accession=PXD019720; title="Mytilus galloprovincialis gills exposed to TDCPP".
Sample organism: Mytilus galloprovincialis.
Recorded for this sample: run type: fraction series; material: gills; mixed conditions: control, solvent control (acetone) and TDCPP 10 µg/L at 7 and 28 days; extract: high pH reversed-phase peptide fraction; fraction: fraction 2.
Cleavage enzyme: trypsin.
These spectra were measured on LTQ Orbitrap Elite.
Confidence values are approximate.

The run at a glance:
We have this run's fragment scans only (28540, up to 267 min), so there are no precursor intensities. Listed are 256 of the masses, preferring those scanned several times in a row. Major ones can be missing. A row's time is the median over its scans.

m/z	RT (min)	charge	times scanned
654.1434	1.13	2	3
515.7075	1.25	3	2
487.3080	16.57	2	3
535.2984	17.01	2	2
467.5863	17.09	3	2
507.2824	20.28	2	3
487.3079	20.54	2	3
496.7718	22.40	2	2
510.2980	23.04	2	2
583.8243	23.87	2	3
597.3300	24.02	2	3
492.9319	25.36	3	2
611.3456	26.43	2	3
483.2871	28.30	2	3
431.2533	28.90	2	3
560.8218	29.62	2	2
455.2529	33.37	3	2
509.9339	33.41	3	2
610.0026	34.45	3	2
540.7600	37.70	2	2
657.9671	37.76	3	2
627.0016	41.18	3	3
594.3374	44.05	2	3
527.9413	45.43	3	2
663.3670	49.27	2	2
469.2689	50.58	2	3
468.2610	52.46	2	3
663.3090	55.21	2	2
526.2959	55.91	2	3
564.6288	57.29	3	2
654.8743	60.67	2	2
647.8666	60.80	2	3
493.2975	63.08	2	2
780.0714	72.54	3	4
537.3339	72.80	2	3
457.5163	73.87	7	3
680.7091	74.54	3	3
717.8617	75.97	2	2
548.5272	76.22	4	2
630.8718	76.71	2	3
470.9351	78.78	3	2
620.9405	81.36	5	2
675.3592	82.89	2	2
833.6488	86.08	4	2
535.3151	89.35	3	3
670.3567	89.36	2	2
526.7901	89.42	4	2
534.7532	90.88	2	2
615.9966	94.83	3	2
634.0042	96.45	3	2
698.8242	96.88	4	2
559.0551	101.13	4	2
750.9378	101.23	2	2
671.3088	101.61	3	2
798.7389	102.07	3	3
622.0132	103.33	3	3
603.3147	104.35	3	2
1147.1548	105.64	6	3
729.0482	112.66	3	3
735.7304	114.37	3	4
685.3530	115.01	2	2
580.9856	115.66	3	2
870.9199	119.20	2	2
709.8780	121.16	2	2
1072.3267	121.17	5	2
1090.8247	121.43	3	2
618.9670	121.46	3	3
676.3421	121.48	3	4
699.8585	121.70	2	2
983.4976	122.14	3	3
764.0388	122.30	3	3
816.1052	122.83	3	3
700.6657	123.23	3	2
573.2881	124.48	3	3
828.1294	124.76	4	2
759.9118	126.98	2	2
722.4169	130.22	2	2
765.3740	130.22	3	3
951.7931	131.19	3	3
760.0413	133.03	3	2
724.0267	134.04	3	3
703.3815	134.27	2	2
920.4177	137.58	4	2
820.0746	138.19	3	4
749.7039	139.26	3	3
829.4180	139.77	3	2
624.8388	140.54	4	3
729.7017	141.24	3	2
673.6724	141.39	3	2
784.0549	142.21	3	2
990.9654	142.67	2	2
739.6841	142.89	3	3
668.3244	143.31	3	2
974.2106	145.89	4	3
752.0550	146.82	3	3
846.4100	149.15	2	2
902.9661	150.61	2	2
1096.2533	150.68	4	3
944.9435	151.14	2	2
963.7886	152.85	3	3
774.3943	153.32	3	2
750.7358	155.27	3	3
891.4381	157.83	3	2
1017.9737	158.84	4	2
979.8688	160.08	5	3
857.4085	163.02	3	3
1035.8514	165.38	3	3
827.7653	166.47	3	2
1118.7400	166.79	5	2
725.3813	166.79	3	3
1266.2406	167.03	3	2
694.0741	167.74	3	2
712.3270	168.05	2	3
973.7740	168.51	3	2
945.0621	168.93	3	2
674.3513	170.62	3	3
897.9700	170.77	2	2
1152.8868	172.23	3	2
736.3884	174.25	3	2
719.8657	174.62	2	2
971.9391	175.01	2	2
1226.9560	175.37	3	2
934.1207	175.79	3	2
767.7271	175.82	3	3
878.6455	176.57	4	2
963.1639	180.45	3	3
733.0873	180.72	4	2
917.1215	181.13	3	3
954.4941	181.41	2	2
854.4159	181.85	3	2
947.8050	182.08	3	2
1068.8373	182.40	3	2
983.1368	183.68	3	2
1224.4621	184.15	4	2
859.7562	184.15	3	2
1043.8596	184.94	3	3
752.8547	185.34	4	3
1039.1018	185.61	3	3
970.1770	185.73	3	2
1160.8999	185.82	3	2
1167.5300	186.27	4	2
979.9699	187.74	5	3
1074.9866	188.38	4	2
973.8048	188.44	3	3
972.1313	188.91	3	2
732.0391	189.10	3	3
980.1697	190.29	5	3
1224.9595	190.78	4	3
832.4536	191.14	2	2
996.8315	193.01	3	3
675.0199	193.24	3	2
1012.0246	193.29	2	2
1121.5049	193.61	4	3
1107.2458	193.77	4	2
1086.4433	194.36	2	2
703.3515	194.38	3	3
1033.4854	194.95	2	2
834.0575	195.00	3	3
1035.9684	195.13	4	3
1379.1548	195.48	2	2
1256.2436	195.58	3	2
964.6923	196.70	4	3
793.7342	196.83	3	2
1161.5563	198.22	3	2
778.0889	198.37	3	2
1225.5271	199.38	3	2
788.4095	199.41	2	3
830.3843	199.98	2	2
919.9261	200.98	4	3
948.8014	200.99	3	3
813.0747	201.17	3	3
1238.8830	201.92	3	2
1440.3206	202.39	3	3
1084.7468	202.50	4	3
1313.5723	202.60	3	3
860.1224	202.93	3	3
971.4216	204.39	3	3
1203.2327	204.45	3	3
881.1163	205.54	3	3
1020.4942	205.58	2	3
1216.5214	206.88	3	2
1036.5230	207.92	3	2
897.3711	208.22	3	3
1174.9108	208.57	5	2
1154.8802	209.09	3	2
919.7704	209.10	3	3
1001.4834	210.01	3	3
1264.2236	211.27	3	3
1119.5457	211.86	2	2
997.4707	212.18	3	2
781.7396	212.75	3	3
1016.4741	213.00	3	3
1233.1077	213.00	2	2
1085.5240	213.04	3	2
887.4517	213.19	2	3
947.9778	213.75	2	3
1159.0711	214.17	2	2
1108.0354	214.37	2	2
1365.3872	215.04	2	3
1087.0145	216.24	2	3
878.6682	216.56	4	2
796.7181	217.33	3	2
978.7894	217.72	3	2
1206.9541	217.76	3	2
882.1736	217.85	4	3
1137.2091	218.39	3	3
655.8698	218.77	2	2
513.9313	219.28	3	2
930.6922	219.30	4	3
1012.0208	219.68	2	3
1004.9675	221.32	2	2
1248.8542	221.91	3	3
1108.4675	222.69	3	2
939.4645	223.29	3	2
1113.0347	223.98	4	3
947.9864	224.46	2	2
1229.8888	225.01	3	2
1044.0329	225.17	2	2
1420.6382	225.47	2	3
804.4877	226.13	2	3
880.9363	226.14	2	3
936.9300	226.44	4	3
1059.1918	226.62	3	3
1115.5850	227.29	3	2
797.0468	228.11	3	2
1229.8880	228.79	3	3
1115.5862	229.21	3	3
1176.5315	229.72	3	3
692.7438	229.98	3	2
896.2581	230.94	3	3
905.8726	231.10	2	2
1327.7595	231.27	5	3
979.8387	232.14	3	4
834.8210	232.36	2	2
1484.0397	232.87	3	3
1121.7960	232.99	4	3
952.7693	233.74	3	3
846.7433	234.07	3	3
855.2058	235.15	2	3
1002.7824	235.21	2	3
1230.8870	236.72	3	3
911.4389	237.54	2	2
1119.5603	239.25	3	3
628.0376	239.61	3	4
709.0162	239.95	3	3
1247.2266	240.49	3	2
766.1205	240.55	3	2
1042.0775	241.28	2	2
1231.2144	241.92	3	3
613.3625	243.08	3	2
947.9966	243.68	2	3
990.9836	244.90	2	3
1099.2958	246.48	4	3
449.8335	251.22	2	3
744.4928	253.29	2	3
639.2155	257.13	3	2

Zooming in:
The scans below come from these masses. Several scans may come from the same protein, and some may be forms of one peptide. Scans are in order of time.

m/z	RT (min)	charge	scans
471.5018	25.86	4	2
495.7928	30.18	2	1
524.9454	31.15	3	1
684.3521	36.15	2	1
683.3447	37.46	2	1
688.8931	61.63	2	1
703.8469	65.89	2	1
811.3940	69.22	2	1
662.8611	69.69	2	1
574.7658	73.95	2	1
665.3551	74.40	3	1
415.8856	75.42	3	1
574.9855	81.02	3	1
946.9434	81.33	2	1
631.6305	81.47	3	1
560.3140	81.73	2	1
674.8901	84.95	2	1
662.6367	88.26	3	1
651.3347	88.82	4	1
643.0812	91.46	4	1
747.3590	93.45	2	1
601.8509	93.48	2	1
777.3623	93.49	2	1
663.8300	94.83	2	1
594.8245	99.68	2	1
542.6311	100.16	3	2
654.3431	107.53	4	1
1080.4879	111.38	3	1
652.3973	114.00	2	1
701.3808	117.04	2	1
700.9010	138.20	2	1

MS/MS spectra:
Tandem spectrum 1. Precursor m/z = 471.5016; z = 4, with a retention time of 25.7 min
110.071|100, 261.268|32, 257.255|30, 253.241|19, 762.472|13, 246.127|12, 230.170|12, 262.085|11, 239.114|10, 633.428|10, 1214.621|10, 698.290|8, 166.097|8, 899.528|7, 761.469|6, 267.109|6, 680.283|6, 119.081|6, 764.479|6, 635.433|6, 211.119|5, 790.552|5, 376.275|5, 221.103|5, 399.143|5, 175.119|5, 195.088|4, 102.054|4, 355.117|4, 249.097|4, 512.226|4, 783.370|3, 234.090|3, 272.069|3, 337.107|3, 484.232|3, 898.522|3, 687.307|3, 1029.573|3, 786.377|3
Possible sequences:
* HTC[+57.0215]IADEHEGK[+229.1629]K[+229.1629]	90%
Assigned peaks: 102.054 -> E immonium | 110.071 -> H immonium | 211.119 -> a2 | 221.103 -> b2-H2O | 230.170 -> whole tag | 239.114 -> b2 | 376.275 -> y1 | 399.143 -> b3 | 484.232 -> a4 | 512.226 -> b4 | 680.283 -> b6-H2O | 698.290 -> b6 | 790.552 -> y3

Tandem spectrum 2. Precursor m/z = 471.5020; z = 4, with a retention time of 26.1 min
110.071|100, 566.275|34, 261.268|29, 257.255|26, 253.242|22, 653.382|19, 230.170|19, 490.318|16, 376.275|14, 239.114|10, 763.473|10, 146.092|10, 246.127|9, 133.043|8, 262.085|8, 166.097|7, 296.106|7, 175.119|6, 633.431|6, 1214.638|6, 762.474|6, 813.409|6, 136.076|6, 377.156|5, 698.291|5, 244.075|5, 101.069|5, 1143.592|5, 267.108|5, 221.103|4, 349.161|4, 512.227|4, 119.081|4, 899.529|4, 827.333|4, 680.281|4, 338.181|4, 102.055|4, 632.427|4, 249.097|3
Same precursor as scan 1 and at about the same time. The peaks in common include that scan's b2, b4, b6 and y1.
Possible sequences:
* HTC[+57.0215]IADEHEGK[+229.1629]K[+229.1629]	85%
* something else	15%
Assigned peaks: 102.055 -> E immonium | 110.071 -> H immonium | 133.043 -> C(cam) immonium | 221.103 -> b2-H2O | 230.170 -> whole tag | 239.114 -> b2 | 376.275 -> y1 | 512.227 -> b4 | 680.281 -> b6-H2O | 698.291 -> b6 | 827.333 -> b7

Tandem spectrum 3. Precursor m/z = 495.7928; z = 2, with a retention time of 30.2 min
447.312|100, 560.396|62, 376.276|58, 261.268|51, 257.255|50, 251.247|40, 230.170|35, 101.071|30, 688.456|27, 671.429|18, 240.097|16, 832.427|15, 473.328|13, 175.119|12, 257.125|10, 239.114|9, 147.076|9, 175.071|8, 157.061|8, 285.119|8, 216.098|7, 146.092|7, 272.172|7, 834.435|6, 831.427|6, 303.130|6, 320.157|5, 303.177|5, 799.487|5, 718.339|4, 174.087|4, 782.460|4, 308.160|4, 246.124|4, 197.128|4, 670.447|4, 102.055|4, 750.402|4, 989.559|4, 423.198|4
Possible sequences:
* SSQQLAK[+229.1629]	99%
Assigned peaks: 101.071 -> Q immonium | 147.076 -> a2 | 157.061 -> b2-H2O | 175.071 -> b2 | 216.098 -> SQ internal | 230.170 -> whole tag | 257.125 -> QQ internal | 285.119 -> b3-H2O | 303.130 -> b3 | 376.276 -> y1 | 447.312 -> y2 | 560.396 -> y3 | 670.447 -> y4-H2O | 671.429 -> y4-NH3 | 688.456 -> y4 | 799.487 -> y5-NH3

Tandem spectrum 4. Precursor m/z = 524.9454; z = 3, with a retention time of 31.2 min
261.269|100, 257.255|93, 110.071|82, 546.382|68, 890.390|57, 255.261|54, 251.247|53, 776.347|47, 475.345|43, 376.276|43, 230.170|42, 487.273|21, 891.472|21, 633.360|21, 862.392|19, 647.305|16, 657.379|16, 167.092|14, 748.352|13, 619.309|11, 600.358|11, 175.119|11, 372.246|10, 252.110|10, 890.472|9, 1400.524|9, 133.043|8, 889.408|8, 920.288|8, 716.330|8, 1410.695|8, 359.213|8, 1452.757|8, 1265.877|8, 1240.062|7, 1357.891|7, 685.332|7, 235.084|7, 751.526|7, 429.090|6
Possible sequences:
* [+229.1629]-EQC[+57.0215]ENHAVK[+229.1629]	99%
Assigned peaks: 110.071 -> H immonium | 133.043 -> C(cam) immonium | 230.170 -> whole tag | 359.213 -> b1 | 376.276 -> y1 | 475.345 -> y2 | 487.273 -> b2 | 546.382 -> y3 | 619.309 -> a3 | 647.305 -> b3 | 748.352 -> a4 | 776.347 -> b4 | 862.392 -> a5 | 890.390 -> b5

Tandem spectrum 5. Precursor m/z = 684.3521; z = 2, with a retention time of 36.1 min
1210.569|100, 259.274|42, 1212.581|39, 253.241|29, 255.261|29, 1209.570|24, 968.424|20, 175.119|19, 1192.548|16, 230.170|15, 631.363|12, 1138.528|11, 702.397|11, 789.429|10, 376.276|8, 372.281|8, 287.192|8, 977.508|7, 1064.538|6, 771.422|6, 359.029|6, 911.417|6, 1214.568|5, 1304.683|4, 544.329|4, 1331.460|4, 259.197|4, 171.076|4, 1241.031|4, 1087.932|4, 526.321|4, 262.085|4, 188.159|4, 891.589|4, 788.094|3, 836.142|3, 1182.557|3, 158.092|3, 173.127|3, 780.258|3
Possible sequences:
* [+229.1629]-GIGSSASTSSER	99%
Assigned peaks: 158.092 -> y1-NH3 | 175.119 -> y1 | 230.170 -> whole tag | 259.197 -> a1 | 287.192 -> b1 | 372.281 -> a2 | 526.321 -> b4-H2O | 544.329 -> b4 | 631.363 -> b5 | 702.397 -> b6 | 771.422 -> b7-H2O | 789.429 -> b7 | 911.417 -> y9 | 968.424 -> y10 | 977.508 -> b9 | 1064.538 -> b10

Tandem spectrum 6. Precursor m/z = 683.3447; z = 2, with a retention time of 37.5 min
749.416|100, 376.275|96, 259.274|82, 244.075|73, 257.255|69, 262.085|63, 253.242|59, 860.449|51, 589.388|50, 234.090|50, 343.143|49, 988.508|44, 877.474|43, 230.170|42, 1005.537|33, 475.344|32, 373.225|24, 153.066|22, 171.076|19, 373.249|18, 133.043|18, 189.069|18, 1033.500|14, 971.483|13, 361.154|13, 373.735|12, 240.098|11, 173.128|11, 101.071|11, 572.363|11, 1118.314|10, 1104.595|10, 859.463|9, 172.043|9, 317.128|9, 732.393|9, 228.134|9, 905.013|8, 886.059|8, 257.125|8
Possible sequences:
* C[+57.0215]TVQQC[+57.0215]NVK[+229.1629]	99%
Assigned peaks: 101.071 -> Q immonium | 133.043 -> a1 | 228.134 -> VQ internal | 230.170 -> whole tag | 234.090 -> a2 | 244.075 -> b2-H2O | 257.125 -> QQ internal | 262.085 -> b2 | 343.143 -> b3-H2O | 361.154 -> b3 | 376.275 -> y1 | 475.344 -> y2 | 572.363 -> y3-NH3 | 589.388 -> y3 | 732.393 -> y4-NH3 | 749.416 -> y4 | 860.449 -> y5-NH3 | 877.474 -> y5 | 988.508 -> y6-NH3 | 1005.537 -> y6 | 1104.595 -> y7

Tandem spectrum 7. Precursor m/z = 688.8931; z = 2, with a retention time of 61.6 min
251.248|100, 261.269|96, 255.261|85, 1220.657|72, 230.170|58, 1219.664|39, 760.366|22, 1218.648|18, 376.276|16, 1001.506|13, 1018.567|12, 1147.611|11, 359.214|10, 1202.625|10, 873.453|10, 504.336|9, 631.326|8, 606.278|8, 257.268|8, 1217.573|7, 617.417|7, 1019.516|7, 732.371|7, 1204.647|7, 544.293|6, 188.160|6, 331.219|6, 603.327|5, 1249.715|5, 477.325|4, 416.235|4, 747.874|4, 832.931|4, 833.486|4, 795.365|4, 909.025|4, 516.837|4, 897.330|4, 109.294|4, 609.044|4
Possible sequences:
* [+229.1629]-EGQSELQK[+229.1629]	98%
Assigned peaks: 230.170 -> whole tag | 331.219 -> a1 | 359.214 -> b1 | 376.276 -> y1 | 416.235 -> b2 | 504.336 -> y2 | 544.293 -> b3 | 603.327 -> a4 | 617.417 -> y3 | 631.326 -> b4 | 732.371 -> a5 | 760.366 -> b5 | 833.486 -> y5 | 873.453 -> b6 | 1001.506 -> b7 | 1018.567 -> y7

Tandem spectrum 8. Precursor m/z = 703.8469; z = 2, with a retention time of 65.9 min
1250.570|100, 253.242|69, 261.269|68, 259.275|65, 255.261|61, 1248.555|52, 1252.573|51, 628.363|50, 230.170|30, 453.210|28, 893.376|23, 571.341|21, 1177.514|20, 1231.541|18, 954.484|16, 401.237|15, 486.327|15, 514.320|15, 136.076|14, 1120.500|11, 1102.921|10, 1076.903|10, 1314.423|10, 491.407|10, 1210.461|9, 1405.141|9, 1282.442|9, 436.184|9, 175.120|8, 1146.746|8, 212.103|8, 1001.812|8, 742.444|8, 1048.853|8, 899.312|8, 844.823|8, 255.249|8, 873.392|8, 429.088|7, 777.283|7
Possible sequences:
* [+229.1629]-GGGLGGPNDRYD	99%
Assigned peaks: 136.076 -> Y immonium | 212.103 -> GGP internal | 230.170 -> whole tag | 401.237 -> b3 | 436.184 -> y3-NH3 | 453.210 -> y3 | 486.327 -> a4 | 514.320 -> b4 | 571.341 -> b5 | 628.363 -> b6 | 893.376 -> y8 | 954.484 -> b9 | 1120.500 -> y11

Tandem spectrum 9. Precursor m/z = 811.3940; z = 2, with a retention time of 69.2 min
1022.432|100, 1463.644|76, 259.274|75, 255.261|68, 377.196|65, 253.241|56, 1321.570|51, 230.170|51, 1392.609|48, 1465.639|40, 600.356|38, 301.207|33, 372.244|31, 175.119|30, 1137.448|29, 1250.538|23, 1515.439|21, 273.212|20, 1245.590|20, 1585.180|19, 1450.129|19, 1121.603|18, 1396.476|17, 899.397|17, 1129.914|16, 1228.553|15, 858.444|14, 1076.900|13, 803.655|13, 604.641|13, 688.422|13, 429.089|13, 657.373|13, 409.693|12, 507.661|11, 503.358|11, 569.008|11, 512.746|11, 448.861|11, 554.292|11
Possible sequences:
* [+229.1629]-AALDGNSGGSADAMR	99%
Assigned peaks: 175.119 -> y1 | 230.170 -> whole tag | 273.212 -> a1 | 301.207 -> b1 | 372.244 -> b2 | 377.196 -> y3 | 600.356 -> b4 | 657.373 -> b5 | 858.444 -> b7 | 1022.432 -> y11 | 1137.448 -> y12 | 1228.553 -> b12-NH3 | 1245.590 -> b12 | 1250.538 -> y13 | 1321.570 -> y14

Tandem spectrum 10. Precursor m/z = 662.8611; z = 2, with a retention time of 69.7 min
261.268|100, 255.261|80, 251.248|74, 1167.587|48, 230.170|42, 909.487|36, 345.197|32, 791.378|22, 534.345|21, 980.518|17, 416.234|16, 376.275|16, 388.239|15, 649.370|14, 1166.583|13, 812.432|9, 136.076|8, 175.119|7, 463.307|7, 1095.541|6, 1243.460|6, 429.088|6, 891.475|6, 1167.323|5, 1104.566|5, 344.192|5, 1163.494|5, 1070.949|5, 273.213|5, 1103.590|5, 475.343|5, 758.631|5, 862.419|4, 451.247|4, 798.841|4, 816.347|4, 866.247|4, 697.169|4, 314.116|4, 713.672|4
Possible sequences:
* [+229.1629]-DAPYDASK[+229.1629]	99%
Assigned peaks: 136.076 -> Y immonium | 230.170 -> whole tag | 345.197 -> b1 | 376.275 -> y1 | 388.239 -> a2 | 416.234 -> b2 | 463.307 -> y2 | 534.345 -> y3 | 649.370 -> y4 | 791.378 -> b5 | 812.432 -> y5 | 862.419 -> b6 | 891.475 -> y6-H2O | 909.487 -> y6 | 980.518 -> y7

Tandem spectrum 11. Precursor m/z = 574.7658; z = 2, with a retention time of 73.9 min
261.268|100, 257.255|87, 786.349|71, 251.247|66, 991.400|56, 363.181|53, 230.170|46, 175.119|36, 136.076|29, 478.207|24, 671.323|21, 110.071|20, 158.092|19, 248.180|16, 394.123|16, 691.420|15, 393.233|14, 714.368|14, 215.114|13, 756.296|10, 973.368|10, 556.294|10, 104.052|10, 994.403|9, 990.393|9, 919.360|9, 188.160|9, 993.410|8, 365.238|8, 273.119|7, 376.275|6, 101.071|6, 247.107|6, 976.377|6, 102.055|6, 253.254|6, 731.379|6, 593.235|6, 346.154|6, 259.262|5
Possible sequences:
* [+229.1629]-YYDDMGR	98%
Assigned peaks: 104.052 -> M immonium | 136.076 -> Y immonium | 158.092 -> y1-NH3 | 175.119 -> y1 | 215.114 -> y2-NH3 | 230.170 -> whole tag | 346.154 -> y3-NH3 | 363.181 -> y3 | 365.238 -> a1 | 393.233 -> b1 | 394.123 -> YDD internal | 478.207 -> y4 | 556.294 -> b2 | 593.235 -> y5 | 671.323 -> b3 | 756.296 -> y6 | 786.349 -> b4

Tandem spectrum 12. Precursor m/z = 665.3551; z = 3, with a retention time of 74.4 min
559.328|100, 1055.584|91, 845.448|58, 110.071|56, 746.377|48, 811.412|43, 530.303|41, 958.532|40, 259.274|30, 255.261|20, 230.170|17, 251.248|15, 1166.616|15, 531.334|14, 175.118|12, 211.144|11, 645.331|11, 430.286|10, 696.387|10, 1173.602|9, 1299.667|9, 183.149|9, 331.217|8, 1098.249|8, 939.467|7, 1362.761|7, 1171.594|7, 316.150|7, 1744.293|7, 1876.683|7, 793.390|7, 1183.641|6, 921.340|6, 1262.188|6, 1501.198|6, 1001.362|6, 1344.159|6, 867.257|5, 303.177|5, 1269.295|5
Possible sequences:
* [+229.1629]-TVEHDQPLVTDVQQR	99%
Assigned peaks: 110.071 -> H immonium | 175.118 -> y1 | 183.149 -> PL-CO internal | 211.144 -> PL internal | 230.170 -> whole tag | 303.177 -> y2 | 316.150 -> VTD internal | 331.217 -> b1 | 430.286 -> b2 | 530.303 -> y4 | 531.334 -> a3 | 559.328 -> b3 | 645.331 -> y5 | 696.387 -> b4 | 746.377 -> y6 | 811.412 -> b5 | 845.448 -> y7 | 939.467 -> b6 | 958.532 -> y8 | 1055.584 -> y9 | 1166.616 -> y10-NH3 | 1183.641 -> y10

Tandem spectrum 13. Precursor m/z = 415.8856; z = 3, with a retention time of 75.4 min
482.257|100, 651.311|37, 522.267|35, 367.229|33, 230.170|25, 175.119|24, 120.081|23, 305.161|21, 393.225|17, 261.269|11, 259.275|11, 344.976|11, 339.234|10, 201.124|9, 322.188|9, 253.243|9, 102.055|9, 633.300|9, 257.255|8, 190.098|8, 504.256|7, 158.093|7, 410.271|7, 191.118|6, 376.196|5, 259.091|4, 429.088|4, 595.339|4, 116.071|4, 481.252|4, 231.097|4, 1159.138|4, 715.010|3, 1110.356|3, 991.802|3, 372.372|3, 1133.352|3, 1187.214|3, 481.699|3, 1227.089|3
Possible sequences:
* [+229.1629]-HDIEEAFR	99%
Assigned peaks: 102.055 -> E immonium | 120.081 -> F immonium | 158.093 -> y1-NH3 | 175.119 -> y1 | 230.170 -> whole tag | 231.097 -> EE-CO internal | 259.091 -> EE internal | 305.161 -> y2-NH3 | 322.188 -> y2 | 339.234 -> a1 | 367.229 -> b1 | 376.196 -> y3-NH3 | 393.225 -> y3 | 482.257 -> b2 | 504.256 -> y4-H2O | 522.267 -> y4 | 595.339 -> b3 | 633.300 -> y5-H2O | 651.311 -> y5

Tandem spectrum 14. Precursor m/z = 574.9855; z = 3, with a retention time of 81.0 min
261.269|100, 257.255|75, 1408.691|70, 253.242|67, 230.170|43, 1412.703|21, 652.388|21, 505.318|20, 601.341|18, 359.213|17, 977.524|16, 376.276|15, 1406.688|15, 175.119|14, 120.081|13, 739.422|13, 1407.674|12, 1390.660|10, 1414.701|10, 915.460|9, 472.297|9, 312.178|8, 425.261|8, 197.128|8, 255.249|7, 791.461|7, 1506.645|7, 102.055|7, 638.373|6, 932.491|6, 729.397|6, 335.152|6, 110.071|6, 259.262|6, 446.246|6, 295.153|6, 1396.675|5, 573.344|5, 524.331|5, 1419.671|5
Possible sequences:
* [+229.1629]-ELEQGERFEK[+229.1629]	99%
Assigned peaks: 102.055 -> E immonium | 120.081 -> F immonium | 230.170 -> whole tag | 359.213 -> b1 | 376.276 -> y1 | 472.297 -> b2 | 505.318 -> y2 | 573.344 -> a3 | 601.341 -> b3 | 652.388 -> y3 | 729.397 -> b4 | 791.461 -> y4-NH3 | 915.460 -> b6 | 977.524 -> y6-NH3

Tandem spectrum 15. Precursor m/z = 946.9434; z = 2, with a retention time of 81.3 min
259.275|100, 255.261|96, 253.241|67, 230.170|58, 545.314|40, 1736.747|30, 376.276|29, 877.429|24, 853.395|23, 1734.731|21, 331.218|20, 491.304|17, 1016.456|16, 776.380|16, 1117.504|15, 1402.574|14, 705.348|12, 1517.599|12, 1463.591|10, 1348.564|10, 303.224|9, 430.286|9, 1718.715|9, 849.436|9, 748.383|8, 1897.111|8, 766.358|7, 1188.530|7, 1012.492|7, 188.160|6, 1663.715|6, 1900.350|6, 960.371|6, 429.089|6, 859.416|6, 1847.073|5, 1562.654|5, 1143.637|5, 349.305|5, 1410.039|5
Possible sequences:
* [+229.1629]-TVDC[+57.0215]ATYSC[+57.0215]DDK[+229.1629]	99%
Assigned peaks: 230.170 -> whole tag | 303.224 -> a1 | 331.218 -> b1 | 376.276 -> y1 | 430.286 -> b2 | 491.304 -> y2 | 545.314 -> b3 | 705.348 -> b4 | 748.383 -> a5 | 766.358 -> y4 | 776.380 -> b5 | 849.436 -> a6 | 853.395 -> y5 | 859.416 -> b6-H2O | 877.429 -> b6 | 1016.456 -> y6 | 1117.504 -> y7 | 1188.530 -> y8 | 1348.564 -> y9 | 1402.574 -> b10 | 1463.591 -> y10 | 1517.599 -> b11 | 1562.654 -> y11

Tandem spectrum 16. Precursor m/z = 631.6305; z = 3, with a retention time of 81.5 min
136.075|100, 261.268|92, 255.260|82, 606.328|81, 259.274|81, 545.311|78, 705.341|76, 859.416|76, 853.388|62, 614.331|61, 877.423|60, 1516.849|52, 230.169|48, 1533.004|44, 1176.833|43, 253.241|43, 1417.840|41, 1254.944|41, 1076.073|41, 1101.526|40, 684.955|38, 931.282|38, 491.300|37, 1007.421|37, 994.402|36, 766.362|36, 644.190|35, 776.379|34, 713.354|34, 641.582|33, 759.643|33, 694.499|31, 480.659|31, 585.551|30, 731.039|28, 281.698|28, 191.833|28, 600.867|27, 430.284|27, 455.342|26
The same neutral mass as scan 15, at another charge and at about the same time. The peaks in common include that scan's b2, b3, b4, b5, b6, y2, y4 and y5.
Possible sequences:
* [+229.1629]-TVDC[+57.0215]ATYSC[+57.0215]DDK[+229.1629]	99%
Assigned peaks: 136.075 -> Y immonium | 230.169 -> whole tag | 430.284 -> b2 | 491.300 -> y2 | 545.311 -> b3 | 606.328 -> y3 | 705.341 -> b4 | 766.362 -> y4 | 776.379 -> b5 | 853.388 -> y5 | 859.416 -> b6-H2O | 877.423 -> b6

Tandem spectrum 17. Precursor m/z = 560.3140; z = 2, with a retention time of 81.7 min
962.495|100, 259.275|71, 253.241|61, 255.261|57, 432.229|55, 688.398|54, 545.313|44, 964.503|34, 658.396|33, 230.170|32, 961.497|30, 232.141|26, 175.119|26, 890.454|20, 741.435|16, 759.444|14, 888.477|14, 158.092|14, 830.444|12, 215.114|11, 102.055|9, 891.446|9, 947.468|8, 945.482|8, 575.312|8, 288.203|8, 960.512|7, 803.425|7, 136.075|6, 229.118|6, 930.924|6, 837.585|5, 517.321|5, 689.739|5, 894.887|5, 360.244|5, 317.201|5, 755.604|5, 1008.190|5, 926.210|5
Possible sequences:
* [+229.1629]-SDILTEGR	99%
Assigned peaks: 102.055 -> E immonium | 158.092 -> y1-NH3 | 175.119 -> y1 | 215.114 -> y2-NH3 | 230.170 -> whole tag | 232.141 -> y2 | 317.201 -> b1 | 432.229 -> b2 | 517.321 -> a3 | 545.313 -> b3 | 575.312 -> y5 | 658.396 -> b4 | 688.398 -> y6 | 741.435 -> b5-H2O | 759.444 -> b5 | 803.425 -> y7

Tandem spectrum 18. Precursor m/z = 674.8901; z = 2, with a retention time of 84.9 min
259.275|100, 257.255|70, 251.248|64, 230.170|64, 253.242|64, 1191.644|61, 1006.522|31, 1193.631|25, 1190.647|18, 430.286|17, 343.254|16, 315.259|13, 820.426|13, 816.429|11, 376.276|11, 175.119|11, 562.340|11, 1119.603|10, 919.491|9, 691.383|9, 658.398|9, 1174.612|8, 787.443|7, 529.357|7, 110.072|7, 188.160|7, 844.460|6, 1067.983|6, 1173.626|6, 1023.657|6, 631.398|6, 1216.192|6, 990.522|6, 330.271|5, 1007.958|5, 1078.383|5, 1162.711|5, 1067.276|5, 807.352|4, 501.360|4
Possible sequences:
* [+229.1629]-ISVEEGEK[+229.1629]	99%
Assigned peaks: 230.170 -> whole tag | 315.259 -> a1 | 343.254 -> b1 | 376.276 -> y1 | 430.286 -> b2 | 501.360 -> a3 | 529.357 -> b3 | 562.340 -> y3 | 658.398 -> b4 | 691.383 -> y4 | 787.443 -> b5 | 820.426 -> y5 | 844.460 -> b6 | 919.491 -> y6 | 1006.522 -> y7

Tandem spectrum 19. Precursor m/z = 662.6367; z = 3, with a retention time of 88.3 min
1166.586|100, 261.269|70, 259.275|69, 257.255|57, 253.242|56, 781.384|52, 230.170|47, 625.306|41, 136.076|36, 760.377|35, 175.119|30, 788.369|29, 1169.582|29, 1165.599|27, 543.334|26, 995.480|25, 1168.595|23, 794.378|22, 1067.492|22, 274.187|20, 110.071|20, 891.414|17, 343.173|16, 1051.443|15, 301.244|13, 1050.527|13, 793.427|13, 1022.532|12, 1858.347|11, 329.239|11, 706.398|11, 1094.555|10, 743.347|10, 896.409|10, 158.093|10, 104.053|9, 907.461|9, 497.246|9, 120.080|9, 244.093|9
Possible sequences:
* RGEPGQYMC[+57.0215]INENVYR	99%
Assigned peaks: 104.053 -> M immonium | 136.076 -> Y immonium | 158.093 -> y1-NH3 | 175.119 -> y1 | 343.173 -> b3 | 497.246 -> b5 | 625.306 -> b6 | 760.377 -> a7 | 788.369 -> b7 | 794.378 -> y6 | 907.461 -> y7 | 1067.492 -> y8

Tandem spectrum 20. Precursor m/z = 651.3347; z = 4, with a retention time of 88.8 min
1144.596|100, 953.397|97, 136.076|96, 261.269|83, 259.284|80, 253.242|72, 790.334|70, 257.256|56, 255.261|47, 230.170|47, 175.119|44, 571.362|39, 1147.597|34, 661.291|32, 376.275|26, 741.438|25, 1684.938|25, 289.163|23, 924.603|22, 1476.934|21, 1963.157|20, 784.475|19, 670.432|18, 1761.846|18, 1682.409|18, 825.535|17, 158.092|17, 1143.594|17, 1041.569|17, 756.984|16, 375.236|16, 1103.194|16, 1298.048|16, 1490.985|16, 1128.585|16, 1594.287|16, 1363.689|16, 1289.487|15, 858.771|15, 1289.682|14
Possible sequences:
* [+229.1629]-TK[+229.1629]HVPEIDGDVYENEENR	90%
Assigned peaks: 136.076 -> Y immonium | 158.092 -> y1-NH3 | 175.119 -> y1 | 230.170 -> whole tag | 289.163 -> y2 | 661.291 -> y5 | 790.334 -> y6 | 825.535 -> b3 | 924.603 -> b4 | 953.397 -> y7

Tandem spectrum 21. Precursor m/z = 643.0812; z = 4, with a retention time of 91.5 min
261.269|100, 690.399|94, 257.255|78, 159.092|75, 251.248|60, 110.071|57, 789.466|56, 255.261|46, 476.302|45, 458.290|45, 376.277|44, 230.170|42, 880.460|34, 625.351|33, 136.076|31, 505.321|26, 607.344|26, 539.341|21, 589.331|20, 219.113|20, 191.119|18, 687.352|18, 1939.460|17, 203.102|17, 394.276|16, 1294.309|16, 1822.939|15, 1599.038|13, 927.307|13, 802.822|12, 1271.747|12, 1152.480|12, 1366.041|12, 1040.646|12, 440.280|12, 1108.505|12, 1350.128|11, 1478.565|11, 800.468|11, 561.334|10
Possible sequences:
* [+229.1629]-GEGVDEGRGEHEWIVGQEK[+229.1629]	90%
Assigned peaks: 110.071 -> H immonium | 159.092 -> W immonium | 230.170 -> whole tag | 376.277 -> y1 | 505.321 -> y2 | 687.352 -> b5 | 690.399 -> y4 | 789.466 -> y5

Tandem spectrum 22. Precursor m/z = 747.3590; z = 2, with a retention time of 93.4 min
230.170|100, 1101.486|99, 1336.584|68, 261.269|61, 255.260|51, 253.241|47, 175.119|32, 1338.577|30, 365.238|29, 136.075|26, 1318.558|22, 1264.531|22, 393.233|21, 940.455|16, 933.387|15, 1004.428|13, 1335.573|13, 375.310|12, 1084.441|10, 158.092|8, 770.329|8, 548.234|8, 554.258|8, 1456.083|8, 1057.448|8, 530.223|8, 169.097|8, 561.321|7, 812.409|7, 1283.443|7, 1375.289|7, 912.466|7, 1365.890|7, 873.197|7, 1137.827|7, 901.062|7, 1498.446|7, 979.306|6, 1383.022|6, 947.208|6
Possible sequences:
* [+229.1629]-YPAYSEYTDR	99%
Assigned peaks: 136.075 -> Y immonium | 158.092 -> y1-NH3 | 175.119 -> y1 | 230.170 -> whole tag | 365.238 -> a1 | 393.233 -> b1 | 548.234 -> PAYSE internal | 554.258 -> y4 | 561.321 -> b3 | 770.329 -> y6 | 912.466 -> a6 | 933.387 -> y7 | 940.455 -> b6 | 1004.428 -> y8 | 1084.441 -> y9-NH3 | 1101.486 -> y9

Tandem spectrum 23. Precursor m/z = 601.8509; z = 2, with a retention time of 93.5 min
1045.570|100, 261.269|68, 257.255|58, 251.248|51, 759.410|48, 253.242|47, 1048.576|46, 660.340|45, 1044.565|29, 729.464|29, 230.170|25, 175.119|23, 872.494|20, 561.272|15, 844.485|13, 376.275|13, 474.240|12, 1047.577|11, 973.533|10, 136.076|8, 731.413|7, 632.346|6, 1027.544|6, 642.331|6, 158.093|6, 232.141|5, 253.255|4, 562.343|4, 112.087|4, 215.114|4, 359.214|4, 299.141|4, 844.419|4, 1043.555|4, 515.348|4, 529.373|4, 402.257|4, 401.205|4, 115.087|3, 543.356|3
Possible sequences:
* [+229.1629]-EDSVVLVGR	99%
Assigned peaks: 112.087 -> R-NH3 immonium | 158.093 -> y1-NH3 | 175.119 -> y1 | 215.114 -> y2-NH3 | 230.170 -> whole tag | 232.141 -> y2 | 359.214 -> b1 | 401.205 -> DSVV internal | 474.240 -> b2 | 543.356 -> y5 | 561.272 -> b3 | 632.346 -> a4 | 642.331 -> b4-H2O | 660.340 -> b4 | 729.464 -> y7 | 731.413 -> a5 | 759.410 -> b5 | 844.485 -> y8 | 872.494 -> b6

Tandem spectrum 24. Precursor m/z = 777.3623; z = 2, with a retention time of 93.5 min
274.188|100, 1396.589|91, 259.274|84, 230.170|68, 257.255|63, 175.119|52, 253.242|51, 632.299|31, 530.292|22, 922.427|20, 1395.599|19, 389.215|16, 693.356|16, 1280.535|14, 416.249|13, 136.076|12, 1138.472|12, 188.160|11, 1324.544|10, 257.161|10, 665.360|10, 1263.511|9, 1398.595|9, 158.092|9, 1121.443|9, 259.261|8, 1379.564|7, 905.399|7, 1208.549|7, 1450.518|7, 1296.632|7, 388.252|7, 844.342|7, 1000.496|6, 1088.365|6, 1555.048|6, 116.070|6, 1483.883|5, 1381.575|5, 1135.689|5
Possible sequences:
* [+229.1629]-WNYNDQDDVR	99%
Assigned peaks: 136.076 -> Y immonium | 158.092 -> y1-NH3 | 175.119 -> y1 | 230.170 -> whole tag | 257.161 -> y2-NH3 | 274.188 -> y2 | 388.252 -> a1 | 389.215 -> y3 | 416.249 -> b1 | 530.292 -> b2 | 632.299 -> y5 | 665.360 -> a3 | 693.356 -> b3 | 844.342 -> y7-NH3 | 905.399 -> b5-NH3 | 922.427 -> b5 | 1121.443 -> y9-NH3 | 1138.472 -> y9 | 1263.511 -> b8-NH3 | 1280.535 -> b8

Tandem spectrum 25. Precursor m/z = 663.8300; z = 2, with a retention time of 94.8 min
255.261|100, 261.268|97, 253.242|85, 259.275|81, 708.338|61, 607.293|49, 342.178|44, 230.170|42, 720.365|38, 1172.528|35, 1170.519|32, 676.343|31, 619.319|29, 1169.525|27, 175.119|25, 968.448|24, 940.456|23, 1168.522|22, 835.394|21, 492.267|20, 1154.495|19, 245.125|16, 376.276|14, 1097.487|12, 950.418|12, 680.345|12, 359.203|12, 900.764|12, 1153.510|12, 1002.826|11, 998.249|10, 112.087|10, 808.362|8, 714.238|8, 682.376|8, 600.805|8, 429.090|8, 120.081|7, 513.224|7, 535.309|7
Possible sequences:
* [+229.1629]-FDDTPYPSR	99%
Assigned peaks: 112.087 -> R-NH3 immonium | 120.081 -> F immonium | 175.119 -> y1 | 230.170 -> whole tag | 245.125 -> y2-NH3 | 342.178 -> y3-NH3 | 359.203 -> y3 | 492.267 -> b2 | 607.293 -> b3 | 619.319 -> y5 | 680.345 -> a4 | 708.338 -> b4 | 720.365 -> y6 | 835.394 -> y7 | 940.456 -> a6 | 950.418 -> y8 | 968.448 -> b6

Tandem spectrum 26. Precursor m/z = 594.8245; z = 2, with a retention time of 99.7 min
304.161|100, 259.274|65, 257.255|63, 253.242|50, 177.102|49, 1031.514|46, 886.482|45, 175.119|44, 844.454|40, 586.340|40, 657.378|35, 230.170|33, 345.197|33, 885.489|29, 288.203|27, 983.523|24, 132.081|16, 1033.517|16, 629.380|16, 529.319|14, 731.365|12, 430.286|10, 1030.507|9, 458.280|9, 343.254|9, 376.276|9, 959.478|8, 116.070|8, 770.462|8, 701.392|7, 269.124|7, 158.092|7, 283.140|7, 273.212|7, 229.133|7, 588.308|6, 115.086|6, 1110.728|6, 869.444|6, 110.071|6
Possible sequences:
* [+229.1629]-DLAGALDER	99%
Assigned peaks: 158.092 -> y1-NH3 | 175.119 -> y1 | 230.170 -> whole tag | 304.161 -> y2 | 345.197 -> b1 | 430.286 -> a2 | 458.280 -> b2 | 529.319 -> b3 | 586.340 -> b4 | 629.380 -> a5 | 657.378 -> b5 | 731.365 -> y7 | 770.462 -> b6 | 844.454 -> y8 | 885.489 -> b7

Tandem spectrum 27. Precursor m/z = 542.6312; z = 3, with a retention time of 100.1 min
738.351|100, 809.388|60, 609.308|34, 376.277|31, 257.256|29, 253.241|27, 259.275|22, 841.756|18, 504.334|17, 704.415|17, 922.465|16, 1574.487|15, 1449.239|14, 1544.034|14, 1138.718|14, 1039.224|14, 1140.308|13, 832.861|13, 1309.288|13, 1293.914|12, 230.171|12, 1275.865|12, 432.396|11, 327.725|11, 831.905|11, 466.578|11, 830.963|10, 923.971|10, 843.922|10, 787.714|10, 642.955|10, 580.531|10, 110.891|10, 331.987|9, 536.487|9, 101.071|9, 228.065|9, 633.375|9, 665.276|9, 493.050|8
Possible sequences:
* [+229.1629]-SYEEAIAEQK[+229.1629]	99%
Assigned peaks: 101.071 -> Q immonium | 230.171 -> whole tag | 376.277 -> y1 | 504.334 -> y2 | 609.308 -> b3 | 633.375 -> y3 | 704.415 -> y4 | 738.351 -> b4 | 809.388 -> b5 | 922.465 -> b6

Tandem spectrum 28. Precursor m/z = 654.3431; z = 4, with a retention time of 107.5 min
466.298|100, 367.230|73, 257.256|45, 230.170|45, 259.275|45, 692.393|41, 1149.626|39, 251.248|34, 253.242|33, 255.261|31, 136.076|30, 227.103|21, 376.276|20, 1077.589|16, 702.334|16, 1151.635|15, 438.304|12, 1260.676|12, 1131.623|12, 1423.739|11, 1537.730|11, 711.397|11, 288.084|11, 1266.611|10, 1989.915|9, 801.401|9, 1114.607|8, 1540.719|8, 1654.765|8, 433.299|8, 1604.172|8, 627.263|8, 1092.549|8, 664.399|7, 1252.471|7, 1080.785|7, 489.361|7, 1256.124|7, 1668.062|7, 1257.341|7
Possible sequences:
* [+229.1629]-HVPEIDGDVYENEENRIK[+229.1629]	99%
Assigned peaks: 136.076 -> Y immonium | 227.103 -> PE internal | 230.170 -> whole tag | 288.084 -> DGD internal | 367.230 -> b1 | 376.276 -> y1 | 438.304 -> a2 | 466.298 -> b2 | 489.361 -> y2 | 627.263 -> PEIDGD internal | 664.399 -> a4 | 692.393 -> b4 | 1092.549 -> b8 | 1114.607 -> y7-NH3 | 1131.623 -> y7 | 1260.676 -> y8 | 1423.739 -> y9

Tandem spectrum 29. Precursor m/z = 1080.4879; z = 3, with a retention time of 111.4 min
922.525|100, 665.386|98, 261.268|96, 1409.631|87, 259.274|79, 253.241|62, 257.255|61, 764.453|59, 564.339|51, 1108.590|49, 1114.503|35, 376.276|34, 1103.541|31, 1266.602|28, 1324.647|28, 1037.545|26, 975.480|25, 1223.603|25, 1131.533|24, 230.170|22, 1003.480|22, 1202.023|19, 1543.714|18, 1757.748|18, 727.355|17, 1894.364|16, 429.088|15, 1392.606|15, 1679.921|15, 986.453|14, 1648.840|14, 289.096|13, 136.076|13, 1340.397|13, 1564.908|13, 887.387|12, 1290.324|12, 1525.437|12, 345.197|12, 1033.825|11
Possible sequences:
* [+229.1629]-DRENC[+57.0215]VQYDC[+57.0215]QSMTDADGTVTGMK[+229.1629]	99%
Assigned peaks: 136.076 -> Y immonium | 230.170 -> whole tag | 289.096 -> C[+57.0215]Q internal | 345.197 -> b1 | 376.276 -> y1 | 564.339 -> y3 | 665.386 -> y4 | 727.355 -> b4-NH3 | 764.453 -> y5 | 887.387 -> b5-NH3 | 922.525 -> y7 | 986.453 -> b6-NH3 | 1003.480 -> b6 | 1037.545 -> y8 | 1103.541 -> a7 | 1108.590 -> y9 | 1114.503 -> b7-NH3 | 1131.533 -> b7 | 1223.603 -> y10 | 1324.647 -> y11 | 1392.606 -> b9-NH3 | 1409.631 -> b9

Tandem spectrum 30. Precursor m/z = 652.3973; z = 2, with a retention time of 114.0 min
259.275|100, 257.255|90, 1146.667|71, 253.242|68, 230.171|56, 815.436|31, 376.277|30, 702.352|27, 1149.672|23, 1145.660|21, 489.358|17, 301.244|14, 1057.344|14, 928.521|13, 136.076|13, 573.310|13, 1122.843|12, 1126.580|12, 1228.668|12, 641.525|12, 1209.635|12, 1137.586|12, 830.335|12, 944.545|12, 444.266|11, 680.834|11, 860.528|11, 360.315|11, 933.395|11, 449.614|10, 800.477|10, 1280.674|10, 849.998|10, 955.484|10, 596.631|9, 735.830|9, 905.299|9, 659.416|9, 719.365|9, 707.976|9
Possible sequences:
* [+229.1629]-VDEELIK[+229.1629]	45%
* [+229.1629]-VDEEILK[+229.1629]	15%
* something else	40%
Assigned peaks, assuming the first: 230.171 -> whole tag | 301.244 -> a1 | 376.277 -> y1 | 444.266 -> b2 | 489.358 -> y2 | 573.310 -> b3 | 702.352 -> b4 | 815.436 -> b5 | 860.528 -> y5 | 928.521 -> b6

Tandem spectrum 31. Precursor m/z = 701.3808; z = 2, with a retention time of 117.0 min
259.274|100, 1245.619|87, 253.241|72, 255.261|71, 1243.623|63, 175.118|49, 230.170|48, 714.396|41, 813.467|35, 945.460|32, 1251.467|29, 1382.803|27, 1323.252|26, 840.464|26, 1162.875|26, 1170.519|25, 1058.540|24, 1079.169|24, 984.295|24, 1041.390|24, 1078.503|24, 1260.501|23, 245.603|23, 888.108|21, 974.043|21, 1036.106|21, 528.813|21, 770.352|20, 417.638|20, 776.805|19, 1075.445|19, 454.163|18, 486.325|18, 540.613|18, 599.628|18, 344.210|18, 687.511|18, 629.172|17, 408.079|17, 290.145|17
Possible sequences:
* [+229.1629]-NLQEVLGEDR	99%
Assigned peaks: 175.118 -> y1 | 230.170 -> whole tag | 290.145 -> y2 | 344.210 -> b1 | 714.396 -> b4 | 813.467 -> b5 | 945.460 -> y8 | 1058.540 -> y9

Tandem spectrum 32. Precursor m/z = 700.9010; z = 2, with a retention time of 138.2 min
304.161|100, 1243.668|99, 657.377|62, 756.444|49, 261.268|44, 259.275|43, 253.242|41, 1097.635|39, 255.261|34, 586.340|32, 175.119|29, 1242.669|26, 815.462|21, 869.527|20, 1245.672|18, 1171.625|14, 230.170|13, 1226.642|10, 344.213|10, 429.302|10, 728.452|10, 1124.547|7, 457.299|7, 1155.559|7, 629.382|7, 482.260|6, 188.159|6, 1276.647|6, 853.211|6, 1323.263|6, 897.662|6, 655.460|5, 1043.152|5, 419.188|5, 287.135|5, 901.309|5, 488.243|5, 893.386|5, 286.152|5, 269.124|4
Possible sequences:
* [+229.1629]-GGLEAVLIDER	99%
Assigned peaks: 175.119 -> y1 | 230.170 -> whole tag | 286.152 -> y2-H2O | 287.135 -> y2-NH3 | 304.161 -> y2 | 344.213 -> b2 | 419.188 -> y3 | 429.302 -> a3 | 457.299 -> b3 | 586.340 -> b4 | 629.382 -> a5 | 657.377 -> b5 | 728.452 -> a6 | 756.444 -> b6 | 815.462 -> y7 | 869.527 -> b7 | 1097.635 -> b9

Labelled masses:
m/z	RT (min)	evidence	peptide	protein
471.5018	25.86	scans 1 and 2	HTC[+57.0215]IADEHEGK[+229.1629]K[+229.1629]	Uncharacterized protein (A0A8B6EA84)
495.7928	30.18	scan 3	SSQQLAK[+229.1629]	Uncharacterized protein (A0A8B6GEI5)
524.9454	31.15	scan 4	[+229.1629]-EQC[+57.0215]ENHAVK[+229.1629]	Short-chain collagen C4-like (A0A8B6DAM8)
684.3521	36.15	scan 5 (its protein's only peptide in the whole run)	[+229.1629]-GIGSSASTSSER	ATP-dependent RNA helicase DDX42 (A0A140D2S5) (rests on one peptide)
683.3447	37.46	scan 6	C[+57.0215]TVQQC[+57.0215]NVK[+229.1629]	Uncharacterized protein (A0A8B6EA84)
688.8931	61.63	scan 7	[+229.1629]-EGQSELQK[+229.1629]	VWFA domain-containing protein (A0A8B6HQZ2)
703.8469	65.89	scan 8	[+229.1629]-GGGLGGPNDRYD	Uncharacterized protein (A0A8B6DE94)
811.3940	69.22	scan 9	[+229.1629]-AALDGNSGGSADAMR	VWFA domain-containing protein (A0A8B6HQZ2)
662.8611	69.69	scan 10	[+229.1629]-DAPYDASK[+229.1629]	V-type proton ATPase subunit F (A0A8B6EJ15)
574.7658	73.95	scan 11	[+229.1629]-YYDDMGR	adenylate kinase (A0A8B6BEU5)
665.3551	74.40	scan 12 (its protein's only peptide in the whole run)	[+229.1629]-TVEHDQPLVTDVQQR	Uncharacterized protein (A0A8B6C9C6) (rests on one peptide)
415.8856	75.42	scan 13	[+229.1629]-HDIEEAFR	V-type proton ATPase subunit F (A0A8B6EJ15)
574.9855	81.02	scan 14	[+229.1629]-ELEQGERFEK[+229.1629]	adenylate kinase (A0A8B6BEU5)
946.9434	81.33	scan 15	[+229.1629]-TVDC[+57.0215]ATYSC[+57.0215]DDK[+229.1629]	Uncharacterized protein (A0A8B6EA84)
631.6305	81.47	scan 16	[+229.1629]-TVDC[+57.0215]ATYSC[+57.0215]DDK[+229.1629]	Uncharacterized protein (A0A8B6EA84)
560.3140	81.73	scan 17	[+229.1629]-SDILTEGR	VWFA domain-containing protein (A0A8B6HQZ2)
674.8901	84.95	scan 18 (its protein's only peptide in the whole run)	[+229.1629]-ISVEEGEK[+229.1629]	rRNA 2'-O-methyltransferase fibrillarin (A0A8B6ENU1) (rests on one peptide)
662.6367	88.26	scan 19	RGEPGQYMC[+57.0215]INENVYR	Uncharacterized protein (A0A8B6EA84)
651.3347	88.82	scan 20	[+229.1629]-TK[+229.1629]HVPEIDGDVYENEENR	thiopurine S-methyltransferase (A0A8B6DL36)
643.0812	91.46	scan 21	[+229.1629]-GEGVDEGRGEHEWIVGQEK[+229.1629]	EH domain-containing protein 1 (A0A8B6D865)
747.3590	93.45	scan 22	[+229.1629]-YPAYSEYTDR	Uncharacterized protein (A0A8B6BW23)
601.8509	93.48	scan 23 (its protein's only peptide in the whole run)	[+229.1629]-EDSVVLVGR	Metalloproteinase inhibitor 3 (A0A8B6G1R7) (rests on one peptide)
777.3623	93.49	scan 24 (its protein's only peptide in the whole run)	[+229.1629]-WNYNDQDDVR	Neutral alpha-glucosidase AB (A0A8B6E2Z9) (rests on one peptide)
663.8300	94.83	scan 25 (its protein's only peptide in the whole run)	[+229.1629]-FDDTPYPSR	Uncharacterized protein (A0A8B6CFP2) (rests on one peptide)
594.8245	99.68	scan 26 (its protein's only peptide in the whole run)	[+229.1629]-DLAGALDER	ADP-ribosylation factor-like protein 8 (A0A8B6CBV0) (rests on one peptide)
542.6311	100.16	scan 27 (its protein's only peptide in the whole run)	[+229.1629]-SYEEAIAEQK[+229.1629]	Ribosome-binding protein 1 (A0A8B6D5B5) (rests on one peptide)
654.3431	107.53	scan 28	[+229.1629]-HVPEIDGDVYENEENRIK[+229.1629]	thiopurine S-methyltransferase (A0A8B6DL36)
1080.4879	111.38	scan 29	[+229.1629]-DRENC[+57.0215]VQYDC[+57.0215]QSMTDADGTVTGMK[+229.1629]	Uncharacterized protein (A0A8B6EA84)
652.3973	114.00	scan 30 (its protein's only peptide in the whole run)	[+229.1629]-VDEELIK[+229.1629] (only a guess)	Tryptophan--tRNA ligase, cytoplasmic (A0A8B6D767), if the peptide is right (rests on one peptide)
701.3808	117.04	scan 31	[+229.1629]-NLQEVLGEDR	Tyrosine--tRNA ligase (A0A8B6CQ86)
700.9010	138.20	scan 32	[+229.1629]-GGLEAVLIDER	thiopurine S-methyltransferase (A0A8B6DL36)

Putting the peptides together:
- Scans 1, 2, 6, 15, 16, 19 and 29: 5 peptides of Uncharacterized protein (MGAL_10B061575, A0A8B6EA84). These scans cover residues 48-59, 142-165, 178-193, 202-213 and 243-251 of its 314 residues.
- Scans 7, 9 and 17: 3 peptides of VWFA domain-containing protein (MGAL_10B041648, A0A8B6HQZ2). These scans cover residues 501-508 and 537-559 of its 692 residues.
- Scans 10 and 13: 2 peptides of V-type proton ATPase subunit F (MGAL_10B055162, A0A8B6EJ15). These scans cover residues 49-56 and 98-105 of its 122 residues.
- Scans 11 and 14: 2 peptides of adenylate kinase (MGAL_10B065799, A0A8B6BEU5). These scans cover residues 345-351 and 985-994 of its 1080 residues.
- Scans 20, 28 and 32: 3 peptides of thiopurine S-methyltransferase (MGAL_10B062599, A0A8B6DL36). These scans cover residues 83-102 and 126-136 of its 214 residues.